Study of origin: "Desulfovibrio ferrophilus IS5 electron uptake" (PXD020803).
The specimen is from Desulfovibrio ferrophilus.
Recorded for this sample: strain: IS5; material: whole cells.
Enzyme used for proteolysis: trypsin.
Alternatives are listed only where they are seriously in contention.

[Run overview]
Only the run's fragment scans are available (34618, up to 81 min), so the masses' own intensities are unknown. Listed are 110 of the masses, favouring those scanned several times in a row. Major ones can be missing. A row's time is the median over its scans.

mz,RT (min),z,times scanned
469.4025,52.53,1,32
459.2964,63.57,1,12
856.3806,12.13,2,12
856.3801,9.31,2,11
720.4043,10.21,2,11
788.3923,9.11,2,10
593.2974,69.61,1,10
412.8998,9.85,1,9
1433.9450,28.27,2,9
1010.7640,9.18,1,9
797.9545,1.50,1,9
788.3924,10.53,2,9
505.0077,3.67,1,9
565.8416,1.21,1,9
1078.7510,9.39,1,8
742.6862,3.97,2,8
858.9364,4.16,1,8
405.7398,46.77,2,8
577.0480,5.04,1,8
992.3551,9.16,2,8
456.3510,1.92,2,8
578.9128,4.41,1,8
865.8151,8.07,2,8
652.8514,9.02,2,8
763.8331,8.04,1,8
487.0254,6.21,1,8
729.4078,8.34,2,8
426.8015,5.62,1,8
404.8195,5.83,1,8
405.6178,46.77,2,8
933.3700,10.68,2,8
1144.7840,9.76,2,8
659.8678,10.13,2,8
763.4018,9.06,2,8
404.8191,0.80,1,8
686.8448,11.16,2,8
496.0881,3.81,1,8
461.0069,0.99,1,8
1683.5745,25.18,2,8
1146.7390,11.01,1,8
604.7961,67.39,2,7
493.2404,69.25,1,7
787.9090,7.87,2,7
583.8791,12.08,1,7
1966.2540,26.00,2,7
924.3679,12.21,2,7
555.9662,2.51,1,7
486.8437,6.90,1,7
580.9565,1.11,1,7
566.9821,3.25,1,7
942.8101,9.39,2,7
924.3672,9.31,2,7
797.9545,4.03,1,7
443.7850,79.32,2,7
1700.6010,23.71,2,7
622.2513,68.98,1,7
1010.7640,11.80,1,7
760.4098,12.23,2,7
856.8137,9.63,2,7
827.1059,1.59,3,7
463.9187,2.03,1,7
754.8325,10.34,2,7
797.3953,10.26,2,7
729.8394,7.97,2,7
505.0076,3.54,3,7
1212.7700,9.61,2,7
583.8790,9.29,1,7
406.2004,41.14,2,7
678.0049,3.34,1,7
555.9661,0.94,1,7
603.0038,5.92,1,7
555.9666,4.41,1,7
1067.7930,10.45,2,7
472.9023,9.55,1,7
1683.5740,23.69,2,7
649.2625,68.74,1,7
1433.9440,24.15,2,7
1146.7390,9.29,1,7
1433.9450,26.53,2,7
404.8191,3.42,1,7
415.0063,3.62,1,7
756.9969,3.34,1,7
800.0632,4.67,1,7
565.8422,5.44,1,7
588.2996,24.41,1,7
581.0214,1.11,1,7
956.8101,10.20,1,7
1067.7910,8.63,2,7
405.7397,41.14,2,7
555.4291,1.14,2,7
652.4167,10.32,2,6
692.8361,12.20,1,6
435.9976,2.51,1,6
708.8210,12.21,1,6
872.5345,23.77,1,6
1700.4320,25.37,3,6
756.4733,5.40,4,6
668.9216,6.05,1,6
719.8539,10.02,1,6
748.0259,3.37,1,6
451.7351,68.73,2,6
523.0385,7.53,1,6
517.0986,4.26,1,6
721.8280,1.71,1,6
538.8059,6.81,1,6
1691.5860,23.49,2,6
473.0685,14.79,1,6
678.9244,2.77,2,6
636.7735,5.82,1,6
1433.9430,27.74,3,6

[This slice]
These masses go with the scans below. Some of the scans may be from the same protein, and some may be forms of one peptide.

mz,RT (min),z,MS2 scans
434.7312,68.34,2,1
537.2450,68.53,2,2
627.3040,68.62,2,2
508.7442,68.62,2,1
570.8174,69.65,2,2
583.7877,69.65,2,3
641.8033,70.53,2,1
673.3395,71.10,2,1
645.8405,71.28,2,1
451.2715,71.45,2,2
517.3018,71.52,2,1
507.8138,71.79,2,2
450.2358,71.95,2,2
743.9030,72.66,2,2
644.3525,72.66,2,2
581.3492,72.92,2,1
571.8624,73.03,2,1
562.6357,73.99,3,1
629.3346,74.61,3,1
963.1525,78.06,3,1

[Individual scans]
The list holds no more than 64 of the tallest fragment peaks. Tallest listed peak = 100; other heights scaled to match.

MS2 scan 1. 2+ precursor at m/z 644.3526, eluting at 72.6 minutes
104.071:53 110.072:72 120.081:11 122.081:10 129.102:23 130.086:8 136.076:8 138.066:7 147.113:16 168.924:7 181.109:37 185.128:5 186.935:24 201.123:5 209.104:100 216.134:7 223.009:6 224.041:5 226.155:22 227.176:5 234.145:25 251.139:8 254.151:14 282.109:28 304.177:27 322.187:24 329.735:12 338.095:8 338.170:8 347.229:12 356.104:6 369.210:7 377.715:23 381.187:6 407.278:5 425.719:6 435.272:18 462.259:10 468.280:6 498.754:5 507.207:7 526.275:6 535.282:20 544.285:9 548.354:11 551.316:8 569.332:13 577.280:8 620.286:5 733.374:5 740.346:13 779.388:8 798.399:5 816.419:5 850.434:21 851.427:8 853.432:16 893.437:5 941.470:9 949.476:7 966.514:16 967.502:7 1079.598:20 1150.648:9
Suggested sequence: HALIIYDDLSK
Est. probability: 0.99
Annotated peaks: 209.104 (b2) | 110.072 (imm. H) | 181.109 (a2) | 304.177 (b3-H2O) | 234.145 (y2) | 322.187 (b3) | 129.102 (y1-H2O) | 1079.598 (y9) | 435.272 (b4) | 853.432 (y7) | 966.514 (y8) | 147.113 (y1) | 740.346 (y6) | 347.229 (y3) | 548.354 (b5) | 462.259 (y4) | 941.470 (b8) | 577.280 (y5) | 130.086 (y1-NH3) | 136.076 (imm. Y) | 507.207 (internal-IYDD) | 216.134 (y2-H2O) | 201.123 (internal-LS) | 227.176 (internal-LI) | 185.128 (internal-AL) | 407.278 (a4)

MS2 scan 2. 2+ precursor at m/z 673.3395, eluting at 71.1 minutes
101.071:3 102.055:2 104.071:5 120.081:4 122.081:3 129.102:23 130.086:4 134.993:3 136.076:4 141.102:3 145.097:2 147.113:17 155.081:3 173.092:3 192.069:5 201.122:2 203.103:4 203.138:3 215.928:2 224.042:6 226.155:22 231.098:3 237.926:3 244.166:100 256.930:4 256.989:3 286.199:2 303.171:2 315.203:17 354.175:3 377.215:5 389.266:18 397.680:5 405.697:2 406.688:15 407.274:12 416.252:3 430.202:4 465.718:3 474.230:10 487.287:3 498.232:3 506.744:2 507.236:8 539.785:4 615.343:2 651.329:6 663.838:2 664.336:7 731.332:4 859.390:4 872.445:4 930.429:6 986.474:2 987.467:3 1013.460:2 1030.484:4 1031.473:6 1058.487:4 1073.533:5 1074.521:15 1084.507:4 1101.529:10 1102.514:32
Suggested sequence: TTRN(+0.98)GAEGAATAPK
Est. probability: 0.99
Annotated peaks: 244.166 (y2) | 1102.514 (b12) | 129.102 (y1-H2O) | 226.155 (y2-H2O) | 315.203 (y3) | 147.113 (y1) | 1074.521 (a12) | 474.230 (b4) | 507.236 (b11-H2O²⁺) | 664.336 (p-H2O²⁺) | 930.429 (b10) | 1031.473 (b11) | 872.445 (y10) | 203.103 (b2) | 859.390 (b9) | 731.332 (b7) | 1084.507 (b12-H2O) | 430.202 (b9²⁺) | 130.086 (y1-NH3) | 487.287 (y5) | 416.252 (y4) | 173.092 (internal-AT) | 987.467 (y11) | 155.081 (internal-AT-H2O) | 465.718 (b10²⁺) | 145.097 (internal-AT-CO) | 615.343 (y7) | 102.055 (imm. E) | 1013.460 (b11-H2O)

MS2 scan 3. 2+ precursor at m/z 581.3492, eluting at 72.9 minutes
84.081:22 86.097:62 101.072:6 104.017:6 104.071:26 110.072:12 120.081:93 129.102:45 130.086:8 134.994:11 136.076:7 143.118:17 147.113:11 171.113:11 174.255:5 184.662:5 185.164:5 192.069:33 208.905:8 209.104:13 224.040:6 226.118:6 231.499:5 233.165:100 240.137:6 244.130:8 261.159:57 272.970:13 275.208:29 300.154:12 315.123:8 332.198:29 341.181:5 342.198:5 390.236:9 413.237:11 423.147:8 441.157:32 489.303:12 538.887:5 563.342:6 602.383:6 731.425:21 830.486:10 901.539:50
Suggested sequence: FLAVEIVDKK
Est. probability: 0.99
Annotated peaks: 233.165 (a2) | 120.081 (imm. F) | 86.097 (imm. L/I) | 261.159 (b2) | 901.539 (y8) | 129.102 (y1-H2O) | 332.198 (b3) | 275.208 (y2) | 84.081 (imm. K-NH3) | 731.425 (y6) | 143.118 (internal-AV-CO) | 489.303 (y4) | 300.154 (internal-AVE) | 413.237 (internal-LAVE) | 147.113 (y1) | 171.113 (internal-AV) | 830.486 (y7) | 390.236 (y3) | 244.130 (internal-DK) | 130.086 (y1-NH3) | 602.383 (y5)

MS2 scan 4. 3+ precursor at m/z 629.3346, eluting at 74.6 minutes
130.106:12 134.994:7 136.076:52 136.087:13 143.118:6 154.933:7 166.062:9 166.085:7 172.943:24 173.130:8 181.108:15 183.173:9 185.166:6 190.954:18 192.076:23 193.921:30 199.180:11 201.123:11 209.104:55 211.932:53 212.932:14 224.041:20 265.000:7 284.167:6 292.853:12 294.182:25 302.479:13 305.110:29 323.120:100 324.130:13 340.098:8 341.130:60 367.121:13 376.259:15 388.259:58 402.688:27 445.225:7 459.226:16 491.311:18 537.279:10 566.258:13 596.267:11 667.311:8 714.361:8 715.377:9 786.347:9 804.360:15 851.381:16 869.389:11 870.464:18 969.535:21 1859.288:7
Suggested sequence: AHDLETHIVGVSLGYKF
Est. probability: 0.99
Annotated peaks: 209.104 (b2) | 136.076 (imm. Y) | 402.688 (b7²⁺) | 294.182 (y2) | 969.535 (y9) | 870.464 (y8) | 459.226 (b8²⁺) | 181.108 (a2) | 804.360 (b7) | 324.130 (b3) | 566.258 (b5) | 537.279 (b10²⁺) | 715.377 (b14²⁺) | 786.347 (b7-H2O) | 667.311 (b6) | 166.085 (y1)

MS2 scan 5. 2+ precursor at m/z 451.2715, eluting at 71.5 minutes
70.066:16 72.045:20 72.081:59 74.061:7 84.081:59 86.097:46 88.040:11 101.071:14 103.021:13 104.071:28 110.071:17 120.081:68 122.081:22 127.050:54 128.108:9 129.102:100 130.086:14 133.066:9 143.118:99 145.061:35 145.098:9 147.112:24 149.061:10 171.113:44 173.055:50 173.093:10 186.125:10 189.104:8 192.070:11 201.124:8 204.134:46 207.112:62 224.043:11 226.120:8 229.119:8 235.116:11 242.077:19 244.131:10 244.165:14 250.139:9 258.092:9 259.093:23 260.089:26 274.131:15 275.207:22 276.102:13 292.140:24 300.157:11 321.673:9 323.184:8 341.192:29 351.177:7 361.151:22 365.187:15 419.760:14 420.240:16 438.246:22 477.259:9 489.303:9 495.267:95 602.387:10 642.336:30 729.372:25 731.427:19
Against scan 3, this peptide measures about 260.16 Da lighter. Recurring here: that scan's y1, y2, y4, y5 and y6.
Suggested sequence: AVEIVDKK
Est. probability: 0.75
Lower-ranked matches: something unlisted 0.25
Annotated peaks: 129.102 (y1-H2O) | 143.118 (a2) | 84.081 (imm. K-NH3) | 72.081 (imm. V) | 86.097 (imm. L/I) | 171.113 (b2) | 147.112 (y1) | 275.207 (y2) | 731.427 (y6) | 130.086 (y1-NH3) | 300.157 (b3) | 88.040 (imm. D) | 602.387 (y5) | 489.303 (y4)

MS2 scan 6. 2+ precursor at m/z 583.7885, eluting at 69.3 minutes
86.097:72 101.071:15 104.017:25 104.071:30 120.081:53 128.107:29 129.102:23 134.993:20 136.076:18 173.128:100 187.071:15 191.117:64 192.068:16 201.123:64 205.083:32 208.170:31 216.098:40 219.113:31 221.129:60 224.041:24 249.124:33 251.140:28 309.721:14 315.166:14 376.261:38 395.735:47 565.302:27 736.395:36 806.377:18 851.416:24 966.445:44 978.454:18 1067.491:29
Suggested sequence: VTDDVRYLDA
Est. probability: 0.99
Annotated peaks: 173.128 (a2) | 86.097 (imm. L/I) | 201.123 (b2) | 966.445 (y8) | 736.395 (y6) | 205.083 (y2) | 1067.491 (y9) | 851.416 (y7) | 136.076 (imm. Y) | 187.071 (y2-H2O)

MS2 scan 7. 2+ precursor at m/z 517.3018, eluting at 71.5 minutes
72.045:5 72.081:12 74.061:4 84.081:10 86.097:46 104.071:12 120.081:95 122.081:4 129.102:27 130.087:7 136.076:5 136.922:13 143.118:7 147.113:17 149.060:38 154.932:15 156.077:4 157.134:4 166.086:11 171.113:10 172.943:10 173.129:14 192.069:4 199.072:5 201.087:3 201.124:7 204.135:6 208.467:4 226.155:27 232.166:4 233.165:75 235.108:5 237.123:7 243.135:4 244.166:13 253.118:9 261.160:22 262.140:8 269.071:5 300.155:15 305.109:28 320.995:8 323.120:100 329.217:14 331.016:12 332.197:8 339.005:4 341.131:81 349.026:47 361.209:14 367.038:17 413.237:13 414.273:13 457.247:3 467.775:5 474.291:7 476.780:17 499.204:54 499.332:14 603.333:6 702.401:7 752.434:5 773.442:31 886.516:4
Compared with scan 3, the neutral mass is about 128.09 Da lighter. Recurring here: scan 3's b2, b3 and y1. Moved by the same mass: that scan's y3 to 262.140 (y2 here), y4 to 361.209 (y3 here), y5 to 474.291 (y4 here), y6 to 603.333 (y5 here), y7 to 702.401 (y6 here).
Suggested sequence: FLAVEIVDK
Est. probability: 0.99
Annotated peaks: 120.081 (imm. F) | 233.165 (a2) | 86.097 (imm. L/I) | 773.442 (y7) | 129.102 (y1-H2O) | 261.160 (b2) | 147.113 (y1) | 300.155 (internal-AVE) | 361.209 (y3) | 413.237 (internal-LAVE) | 72.081 (imm. V) | 84.081 (imm. K-NH3) | 262.140 (y2) | 332.197 (b3) | 702.401 (y6) | 474.291 (y4) | 130.087 (y1-NH3) | 603.333 (y5) | 886.516 (y8)

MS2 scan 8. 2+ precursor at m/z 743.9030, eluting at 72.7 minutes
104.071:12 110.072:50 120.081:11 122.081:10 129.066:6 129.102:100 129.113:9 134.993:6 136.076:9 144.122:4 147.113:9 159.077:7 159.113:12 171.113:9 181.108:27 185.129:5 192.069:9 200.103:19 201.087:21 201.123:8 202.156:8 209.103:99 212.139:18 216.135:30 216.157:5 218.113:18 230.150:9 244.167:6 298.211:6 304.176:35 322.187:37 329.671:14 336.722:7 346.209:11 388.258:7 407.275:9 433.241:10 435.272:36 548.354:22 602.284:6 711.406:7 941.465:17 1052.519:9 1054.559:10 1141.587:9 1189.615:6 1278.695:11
Against scan 1, the neutral mass is about 199.10 Da heavier. Recurring here: that scan's b2, b3, b4, b5 and b8. Shifted by that mass: scan 1's y1 to 346.209 (y3 here), y2 to 433.241 (y4 here), y7 to 1052.519 (y9 here), y9 to 1278.695 (y11 here).
Suggested sequence: HALIIYDDLSKQA
Est. probability: 0.99
Annotated peaks: 209.103 (b2) | 110.072 (imm. H) | 322.187 (b3) | 435.272 (b4) | 304.176 (b3-H2O) | 216.135 (internal-SK) | 181.108 (a2) | 548.354 (b5) | 201.087 (y2-NH3) | 200.103 (y2-H2O) | 218.113 (y2) | 941.465 (b8) | 1278.695 (y11) | 346.209 (y3) | 1054.559 (b9) | 433.241 (y4) | 1141.587 (b10) | 136.076 (imm. Y) | 1052.519 (y9) | 407.275 (a4) | 201.123 (internal-LS) | 298.211 (internal-ALI) | 185.129 (internal-AL)

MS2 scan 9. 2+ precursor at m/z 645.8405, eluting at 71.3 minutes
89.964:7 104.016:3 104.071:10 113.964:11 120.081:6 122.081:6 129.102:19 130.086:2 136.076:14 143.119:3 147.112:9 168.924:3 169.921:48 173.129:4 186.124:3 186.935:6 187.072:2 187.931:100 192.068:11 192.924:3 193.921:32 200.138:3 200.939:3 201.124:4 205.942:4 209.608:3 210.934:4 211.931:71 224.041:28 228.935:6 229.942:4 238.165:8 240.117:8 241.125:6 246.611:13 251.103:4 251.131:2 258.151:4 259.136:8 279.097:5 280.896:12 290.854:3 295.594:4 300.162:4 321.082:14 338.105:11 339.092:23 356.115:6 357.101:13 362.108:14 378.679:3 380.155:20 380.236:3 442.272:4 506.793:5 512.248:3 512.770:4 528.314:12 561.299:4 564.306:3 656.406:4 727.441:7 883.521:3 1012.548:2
Suggested sequence: YDEGVAKPAGGVK
Est. probability: 0.90
Annotated peaks: 129.102 (y1-H2O) | 136.076 (imm. Y) | 528.314 (y6) | 147.112 (y1) | 727.441 (y8) | 279.097 (b2) | 506.793 (y11²⁺) | 442.272 (y10²⁺) | 656.406 (y7) | 251.103 (a2) | 564.306 (y12²⁺) | 883.521 (y10) | 130.086 (y1-NH3)

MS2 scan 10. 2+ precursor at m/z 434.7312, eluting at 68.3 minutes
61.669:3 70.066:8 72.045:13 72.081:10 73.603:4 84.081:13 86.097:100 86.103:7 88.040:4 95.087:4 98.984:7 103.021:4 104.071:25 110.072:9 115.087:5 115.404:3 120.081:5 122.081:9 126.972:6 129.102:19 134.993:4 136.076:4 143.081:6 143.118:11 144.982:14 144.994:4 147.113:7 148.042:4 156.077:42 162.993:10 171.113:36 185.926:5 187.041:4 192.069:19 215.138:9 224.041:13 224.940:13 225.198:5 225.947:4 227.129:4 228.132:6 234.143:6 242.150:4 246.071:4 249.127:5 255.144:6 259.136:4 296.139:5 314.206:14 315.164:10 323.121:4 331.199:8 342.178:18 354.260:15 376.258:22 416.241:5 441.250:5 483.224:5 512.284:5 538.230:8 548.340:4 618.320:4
Suggested sequence: LGADAVSVH
Est. probability: 0.99
Annotated peaks: 86.097 (imm. L/I) | 156.077 (y1) | 171.113 (b2) | 342.178 (y3) | 143.118 (a2) | 72.081 (imm. V) | 110.072 (imm. H) | 255.144 (y2) | 441.250 (y4) | 512.284 (y5) | 242.150 (b3) | 88.040 (imm. D)

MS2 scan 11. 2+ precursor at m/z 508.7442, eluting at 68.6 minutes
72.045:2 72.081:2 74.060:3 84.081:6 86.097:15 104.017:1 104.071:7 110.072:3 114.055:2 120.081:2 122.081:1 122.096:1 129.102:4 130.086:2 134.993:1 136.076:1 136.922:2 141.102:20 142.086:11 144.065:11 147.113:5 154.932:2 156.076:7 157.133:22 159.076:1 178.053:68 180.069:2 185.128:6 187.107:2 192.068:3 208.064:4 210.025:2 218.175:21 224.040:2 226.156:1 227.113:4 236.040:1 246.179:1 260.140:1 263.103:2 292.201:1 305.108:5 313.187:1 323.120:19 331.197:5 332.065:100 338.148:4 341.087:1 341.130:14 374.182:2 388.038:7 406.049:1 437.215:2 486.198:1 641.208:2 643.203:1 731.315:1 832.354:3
Suggested sequence: AITGDNAFAH
Est. probability: 0.65
Lower-ranked matches: something unlisted 0.35
Annotated peaks: 157.133 (a2) | 86.097 (imm. L/I) | 156.076 (y1) | 185.128 (b2) | 227.113 (y2) | 110.072 (imm. H) | 832.354 (y8) | 74.060 (imm. T) | 120.081 (imm. F) | 374.182 (y3) | 731.315 (y7)

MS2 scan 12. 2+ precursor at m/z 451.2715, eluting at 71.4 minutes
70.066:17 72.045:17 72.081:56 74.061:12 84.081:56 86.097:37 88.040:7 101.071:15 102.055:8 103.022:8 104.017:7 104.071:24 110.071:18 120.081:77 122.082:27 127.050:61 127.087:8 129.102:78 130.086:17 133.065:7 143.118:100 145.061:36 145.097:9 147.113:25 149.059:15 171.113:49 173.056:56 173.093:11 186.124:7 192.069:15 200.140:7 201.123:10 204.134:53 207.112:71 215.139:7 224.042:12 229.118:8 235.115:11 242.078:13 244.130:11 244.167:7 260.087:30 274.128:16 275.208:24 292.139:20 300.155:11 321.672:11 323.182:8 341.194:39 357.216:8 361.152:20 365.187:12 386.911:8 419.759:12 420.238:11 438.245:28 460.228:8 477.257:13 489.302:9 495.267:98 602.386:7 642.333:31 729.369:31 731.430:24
Relative to scan 3, the neutral mass is about 260.16 Da lighter. The peaks in common include scan 3's y1, y2, y4, y5 and y6.
Suggested sequence: AVEIVDKK
Est. probability: 0.75
Lower-ranked matches: something unlisted 0.25
Annotated peaks: 143.118 (a2) | 129.102 (y1-H2O) | 84.081 (imm. K-NH3) | 72.081 (imm. V) | 171.113 (b2) | 86.097 (imm. L/I) | 147.113 (y1) | 275.208 (y2) | 731.430 (y6) | 130.086 (y1-NH3) | 300.155 (b3) | 489.302 (y4) | 102.055 (imm. E) | 357.216 (y6-H2O²⁺) | 602.386 (y5) | 88.040 (imm. D)

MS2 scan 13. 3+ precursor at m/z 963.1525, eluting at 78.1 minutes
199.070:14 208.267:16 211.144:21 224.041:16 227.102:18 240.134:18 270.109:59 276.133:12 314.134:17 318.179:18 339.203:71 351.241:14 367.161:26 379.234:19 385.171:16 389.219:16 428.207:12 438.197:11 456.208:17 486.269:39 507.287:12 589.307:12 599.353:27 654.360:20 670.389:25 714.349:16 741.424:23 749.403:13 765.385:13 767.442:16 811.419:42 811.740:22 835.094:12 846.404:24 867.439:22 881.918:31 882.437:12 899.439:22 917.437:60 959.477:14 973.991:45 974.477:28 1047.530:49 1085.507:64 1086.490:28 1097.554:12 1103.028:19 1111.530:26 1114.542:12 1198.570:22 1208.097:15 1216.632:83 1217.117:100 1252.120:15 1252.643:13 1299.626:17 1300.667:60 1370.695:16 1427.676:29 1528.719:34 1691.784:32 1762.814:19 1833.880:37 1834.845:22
Suggested sequence: ASEPAPLQFIAAYTGATIGEFYRDNGK
Est. probability: 0.99
Annotated peaks: 1216.632 (y22²⁺) | 339.203 (internal-PLQ) | 1085.507 (y9) | 917.437 (y17²⁺) | 1300.667 (y24²⁺) | 270.109 (b3-H2O) | 1047.530 (y19²⁺) | 973.991 (y18²⁺) | 486.269 (internal-PLQF) | 1833.880 (y17) | 1528.719 (y14) | 1691.784 (y15) | 881.918 (y16²⁺) | 1427.676 (y13) | 599.353 (internal-PLQFI) | 1111.530 (y20²⁺) | 367.161 (b4-H2O) | 670.389 (internal-PLQFIA) | 846.404 (y15²⁺) | 1198.570 (y10) | 867.439 (y24³⁺) | 899.439 (y7) | 211.144 (internal-PL) | 654.360 (internal-PAPLQF) | 1762.814 (y16) | 1103.028 (y20-NH3²⁺) | 379.234 (internal-PAPL) | 318.179 (y3) | 227.102 (internal-EP) | 314.134 (internal-SEP) | 456.208 (b5) | 1299.626 (y11) | 389.219 (internal-LQF) | 385.171 (b4) | 1370.695 (y12) | 714.349 (y13²⁺) | 1208.097 (y22-NH3²⁺) | 1252.120 (y23²⁺) | 276.133 (internal-QF) | 589.307 (y5) | 438.197 (b5-H2O)

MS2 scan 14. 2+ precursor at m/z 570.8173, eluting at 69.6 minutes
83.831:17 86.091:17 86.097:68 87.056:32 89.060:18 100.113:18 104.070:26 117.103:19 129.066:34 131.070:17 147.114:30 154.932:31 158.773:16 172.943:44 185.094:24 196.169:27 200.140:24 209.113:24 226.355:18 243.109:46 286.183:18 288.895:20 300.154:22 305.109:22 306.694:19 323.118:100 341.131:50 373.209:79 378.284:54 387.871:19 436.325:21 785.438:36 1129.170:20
Suggested sequence: GANIDLALPEK
Est. probability: 0.99
Annotated peaks: 373.209 (y3) | 86.097 (imm. L/I) | 243.109 (b3) | 785.438 (y7) | 129.066 (b2) | 87.056 (imm. N) | 147.114 (y1) | 300.154 (internal-DLA)

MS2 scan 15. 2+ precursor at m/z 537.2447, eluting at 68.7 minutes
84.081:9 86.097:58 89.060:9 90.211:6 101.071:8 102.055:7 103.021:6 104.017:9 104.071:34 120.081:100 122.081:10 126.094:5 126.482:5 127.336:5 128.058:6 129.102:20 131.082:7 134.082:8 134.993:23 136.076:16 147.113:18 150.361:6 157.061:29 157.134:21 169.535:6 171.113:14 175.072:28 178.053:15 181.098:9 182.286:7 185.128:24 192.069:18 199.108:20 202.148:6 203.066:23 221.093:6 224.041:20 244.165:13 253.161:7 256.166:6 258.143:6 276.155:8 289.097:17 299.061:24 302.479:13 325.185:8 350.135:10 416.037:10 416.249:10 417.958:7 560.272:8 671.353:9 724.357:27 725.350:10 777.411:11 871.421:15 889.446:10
Suggested sequence: SDFGYEVEK
Est. probability: 0.95
Annotated peaks: 120.081 (imm. F) | 175.072 (a2) | 724.357 (y6) | 203.066 (b2) | 129.102 (y1-H2O) | 147.113 (y1) | 136.076 (imm. Y) | 871.421 (y7) | 350.135 (b3) | 84.081 (imm. K-NH3) | 276.155 (y2) | 102.055 (imm. E) | 258.143 (y2-H2O)

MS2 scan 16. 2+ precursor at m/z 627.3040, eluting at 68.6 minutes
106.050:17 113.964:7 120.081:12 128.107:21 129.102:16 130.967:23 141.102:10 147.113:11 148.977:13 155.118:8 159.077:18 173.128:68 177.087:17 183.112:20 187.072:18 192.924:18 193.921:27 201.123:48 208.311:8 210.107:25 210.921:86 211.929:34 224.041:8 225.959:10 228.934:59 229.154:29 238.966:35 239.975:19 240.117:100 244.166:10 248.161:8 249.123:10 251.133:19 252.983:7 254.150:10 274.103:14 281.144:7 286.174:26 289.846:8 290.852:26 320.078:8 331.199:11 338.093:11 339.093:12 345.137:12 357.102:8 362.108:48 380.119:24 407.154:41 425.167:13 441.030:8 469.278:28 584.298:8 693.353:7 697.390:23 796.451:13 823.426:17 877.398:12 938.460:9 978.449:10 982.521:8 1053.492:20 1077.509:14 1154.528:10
Relative to scan 6, this peptide measures about 87.03 Da heavier. The peaks in common include that scan's b2. Moved by the same mass: that scan's y6 to 823.426 (y7 here), y7 to 938.460 (y8 here), y8 to 1053.492 (y9 here), y9 to 1154.528 (y10 here).
Suggested sequence: VTDDVRYLDAS
Est. probability: 0.99
Annotated peaks: 173.128 (a2) | 201.123 (b2) | 1053.492 (y9) | 183.112 (b2-H2O) | 159.077 (y2-H2O) | 106.050 (y1) | 177.087 (y2) | 823.426 (y7) | 1077.509 (b9) | 274.103 (y3-H2O) | 1154.528 (y10) | 938.460 (y8)

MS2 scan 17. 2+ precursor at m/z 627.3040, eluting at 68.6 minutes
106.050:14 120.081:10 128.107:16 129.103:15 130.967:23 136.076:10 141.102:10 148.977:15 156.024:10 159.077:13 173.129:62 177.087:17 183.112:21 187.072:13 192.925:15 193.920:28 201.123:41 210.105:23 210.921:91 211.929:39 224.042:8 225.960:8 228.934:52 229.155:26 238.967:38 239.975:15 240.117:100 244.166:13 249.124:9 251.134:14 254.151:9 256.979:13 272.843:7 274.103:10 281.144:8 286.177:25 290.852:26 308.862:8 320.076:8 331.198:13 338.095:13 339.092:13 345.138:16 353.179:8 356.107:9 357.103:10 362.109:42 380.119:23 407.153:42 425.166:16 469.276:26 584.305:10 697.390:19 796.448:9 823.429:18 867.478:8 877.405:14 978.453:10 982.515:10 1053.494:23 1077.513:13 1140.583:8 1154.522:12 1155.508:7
The same precursor as scan 16 and at about the same time. The peaks in common include that scan's b2, b9, y1, y2, y7, y9 and y10.
Suggested sequence: VTDDVRYLDAS
Est. probability: 0.98
Annotated peaks: 173.129 (a2) | 201.123 (b2) | 1053.494 (y9) | 183.112 (b2-H2O) | 823.429 (y7) | 177.087 (y2) | 106.050 (y1) | 159.077 (y2-H2O) | 1077.513 (b9) | 1154.522 (y10) | 136.076 (imm. Y) | 274.103 (y3-H2O)

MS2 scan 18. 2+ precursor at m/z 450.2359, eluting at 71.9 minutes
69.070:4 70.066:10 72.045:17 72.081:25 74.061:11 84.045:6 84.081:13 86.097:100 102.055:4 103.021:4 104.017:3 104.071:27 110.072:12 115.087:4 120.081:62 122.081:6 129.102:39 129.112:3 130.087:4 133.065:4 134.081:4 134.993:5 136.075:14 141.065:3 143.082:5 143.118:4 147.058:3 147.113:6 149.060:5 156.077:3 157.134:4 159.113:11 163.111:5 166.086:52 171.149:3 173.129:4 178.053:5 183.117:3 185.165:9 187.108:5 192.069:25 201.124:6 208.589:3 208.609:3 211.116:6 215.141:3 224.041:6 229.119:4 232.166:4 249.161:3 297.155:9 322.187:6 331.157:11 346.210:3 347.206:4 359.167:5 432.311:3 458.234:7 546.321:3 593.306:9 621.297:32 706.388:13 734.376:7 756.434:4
Suggested sequence: SDRVYIF
Est. probability: 0.80
Lower-ranked matches: something unlisted 0.20
Annotated peaks: 86.097 (imm. L/I) | 120.081 (imm. F) | 166.086 (y1) | 621.297 (b5) | 72.081 (imm. V) | 136.075 (imm. Y) | 706.388 (a6) | 593.306 (a5) | 458.234 (b4) | 734.376 (b6) | 359.167 (b3) | 129.112 (imm. R)

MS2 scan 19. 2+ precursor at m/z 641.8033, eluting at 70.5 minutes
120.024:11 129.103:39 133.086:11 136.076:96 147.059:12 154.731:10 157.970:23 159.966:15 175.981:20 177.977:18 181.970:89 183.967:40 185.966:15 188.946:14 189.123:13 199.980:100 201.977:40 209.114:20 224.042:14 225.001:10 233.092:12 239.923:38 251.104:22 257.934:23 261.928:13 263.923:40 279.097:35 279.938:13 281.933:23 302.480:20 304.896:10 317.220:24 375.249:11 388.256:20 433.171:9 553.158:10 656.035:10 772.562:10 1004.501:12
Suggested sequence: YDEAEC[+71.0371]IAKGL
Est. probability: 0.70
Lower-ranked matches: something unlisted 0.30
Annotated peaks: 136.076 (imm. Y) | 279.097 (b2) | 317.220 (y3) | 251.104 (a2) | 388.256 (y4) | 189.123 (y2) | 1004.501 (y9)

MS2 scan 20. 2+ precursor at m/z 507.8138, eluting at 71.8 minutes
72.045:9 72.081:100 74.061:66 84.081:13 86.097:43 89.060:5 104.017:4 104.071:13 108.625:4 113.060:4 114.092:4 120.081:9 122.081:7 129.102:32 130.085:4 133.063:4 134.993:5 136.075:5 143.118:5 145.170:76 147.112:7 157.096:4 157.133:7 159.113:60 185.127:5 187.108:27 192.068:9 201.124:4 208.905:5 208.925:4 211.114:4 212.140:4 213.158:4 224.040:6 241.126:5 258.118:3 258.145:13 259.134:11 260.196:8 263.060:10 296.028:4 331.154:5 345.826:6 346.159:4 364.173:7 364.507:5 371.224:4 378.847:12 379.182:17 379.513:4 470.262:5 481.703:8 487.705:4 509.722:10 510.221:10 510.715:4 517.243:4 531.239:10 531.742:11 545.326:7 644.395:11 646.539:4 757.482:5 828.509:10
Suggested sequence: SVALVADVLK
Est. probability: 0.99
Annotated peaks: 72.081 (imm. V) | 159.113 (a2) | 86.097 (imm. L/I) | 129.102 (y1-H2O) | 187.108 (b2) | 258.145 (b3) | 84.081 (imm. K-NH3) | 644.395 (y6) | 828.509 (y8) | 260.196 (y2) | 147.112 (y1) | 545.326 (y5) | 757.482 (y7) | 130.085 (y1-NH3) | 371.224 (b4)

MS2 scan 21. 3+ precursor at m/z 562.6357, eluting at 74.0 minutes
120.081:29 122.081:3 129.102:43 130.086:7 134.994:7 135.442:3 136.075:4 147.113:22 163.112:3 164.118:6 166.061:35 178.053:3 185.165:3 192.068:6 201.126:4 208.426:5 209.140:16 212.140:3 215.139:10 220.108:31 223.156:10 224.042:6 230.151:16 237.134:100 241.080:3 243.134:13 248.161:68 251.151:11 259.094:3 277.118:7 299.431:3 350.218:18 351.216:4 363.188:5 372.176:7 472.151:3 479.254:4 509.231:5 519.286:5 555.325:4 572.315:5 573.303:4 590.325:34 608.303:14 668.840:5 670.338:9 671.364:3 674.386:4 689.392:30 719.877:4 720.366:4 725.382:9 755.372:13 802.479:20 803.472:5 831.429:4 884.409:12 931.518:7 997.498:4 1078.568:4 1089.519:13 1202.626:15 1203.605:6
Suggested sequence: VHIEEFELVARDTK
Est. probability: 0.99
Annotated peaks: 237.134 (b2) | 248.161 (y2) | 129.102 (y1-H2O) | 590.325 (y5) | 689.392 (y6) | 120.081 (imm. F) | 147.113 (y1) | 802.479 (y7) | 350.218 (b3) | 209.140 (a2) | 230.151 (y2-H2O) | 608.303 (b5) | 243.134 (internal-IE) | 755.372 (b6) | 884.409 (b7) | 251.151 (internal-HI) | 223.156 (internal-HI-CO) | 215.139 (internal-IE-CO) | 725.382 (y12²⁺) | 931.518 (y8) | 130.086 (y1-NH3) | 277.118 (internal-EF) | 372.176 (internal-IEE) | 572.315 (y5-H2O) | 668.840 (y11²⁺) | 363.188 (y3) | 509.231 (internal-HIEE) | 519.286 (y4) | 573.303 (y5-NH3) | 997.498 (b8) | 241.080 (internal-EE-H2O) | 259.094 (internal-EE)

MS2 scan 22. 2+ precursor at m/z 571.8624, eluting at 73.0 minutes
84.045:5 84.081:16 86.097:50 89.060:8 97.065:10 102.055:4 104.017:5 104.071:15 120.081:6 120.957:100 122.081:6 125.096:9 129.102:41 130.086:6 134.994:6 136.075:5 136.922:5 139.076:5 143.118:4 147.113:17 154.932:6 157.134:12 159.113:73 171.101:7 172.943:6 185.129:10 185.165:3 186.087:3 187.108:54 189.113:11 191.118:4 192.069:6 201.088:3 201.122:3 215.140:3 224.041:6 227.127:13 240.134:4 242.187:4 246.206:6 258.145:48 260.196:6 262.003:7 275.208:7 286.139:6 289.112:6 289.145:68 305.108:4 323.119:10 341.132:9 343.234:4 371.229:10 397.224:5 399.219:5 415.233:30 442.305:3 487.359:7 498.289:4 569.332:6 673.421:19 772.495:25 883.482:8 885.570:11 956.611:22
Against scan 20, the neutral mass is about 128.10 Da heavier. The peaks in common include scan 20's b2, b3, b4 and y1. Shifted by that mass: scan 20's y5 to 673.421 (y6 here), y6 to 772.495 (y7 here), y7 to 885.570 (y8 here), y8 to 956.611 (y9 here).
Suggested sequence: SVALVADVLKK
Est. probability: 0.99
Annotated peaks: 159.113 (a2) | 187.108 (b2) | 86.097 (imm. L/I) | 258.145 (b3) | 129.102 (y1-H2O) | 772.495 (y7) | 956.611 (y9) | 673.421 (y6) | 147.113 (y1) | 84.081 (imm. K-NH3) | 885.570 (y8) | 371.229 (b4) | 487.359 (y4) | 275.208 (y2) | 130.086 (y1-NH3) | 286.139 (internal-VAD) | 343.234 (a4) | 240.134 (b3-H2O)

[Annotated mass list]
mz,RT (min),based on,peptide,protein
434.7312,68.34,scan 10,LGADAVSVH,"2-amino-3,7-dideoxy-D-threo-hept-6-ulosonate synthase (A0A2Z6AZK3)"
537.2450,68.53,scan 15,SDFGYEVEK,infB
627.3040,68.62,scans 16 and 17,VTDDVRYLDAS,rpoB
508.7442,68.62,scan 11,AITGDNAFAH (uncertain),"leuA, if the peptide is right"
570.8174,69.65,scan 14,GANIDLALPEK,Outer membrane chaperone Skp OmpH (A0A2Z6AV25)
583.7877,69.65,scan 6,VTDDVRYLDA,rpoB
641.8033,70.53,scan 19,YDEAEC[+71.0371]IAKGL (uncertain),"rpoB, if the peptide is right"
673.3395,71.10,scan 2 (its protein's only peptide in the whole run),TTRN(+0.98)GAEGAATAPK,secE (rests on one peptide)
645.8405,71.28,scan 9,YDEGVAKPAGGVK,rpoB
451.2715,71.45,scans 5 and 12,AVEIVDKK (uncertain),"rpoB, if the peptide is right"
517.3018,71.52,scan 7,FLAVEIVDK,rpoB
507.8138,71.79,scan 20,SVALVADVLK,atpA
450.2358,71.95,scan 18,SDRVYIF (uncertain),"leuA, if the peptide is right"
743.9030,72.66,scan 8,HALIIYDDLSKQA,atpA
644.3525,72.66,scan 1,HALIIYDDLSK,atpA
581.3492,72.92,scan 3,FLAVEIVDKK,rpoB
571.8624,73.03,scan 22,SVALVADVLKK,atpA
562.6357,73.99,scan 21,VHIEEFELVARDTK,rpoB
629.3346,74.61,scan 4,AHDLETHIVGVSLGYKF,Membrane protein involved in aromatic hydrocarbon degradation (A0A2Z6B3P9)
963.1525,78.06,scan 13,ASEPAPLQFIAAYTGATIGEFYRDNGK,atpA

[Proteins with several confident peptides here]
- Scans 1, 8, 13, 20 and 22: 5 peptides of ATP synthase subunit alpha (atpA, A0A2Z6B2K2). These scans cover residues 204-214 and 228-267 of its 502 residues.
- Scans 3, 6, 7, 9, 16, 17 and 21: 6 peptides of DNA-directed RNA polymerase subunit beta (rpoB, A0A2Z6AV46). These scans cover residues 296-305, 599-609, 736-748 and 830-843 of its 1368 residues. Scans 5, 12 and 19 may belong here too.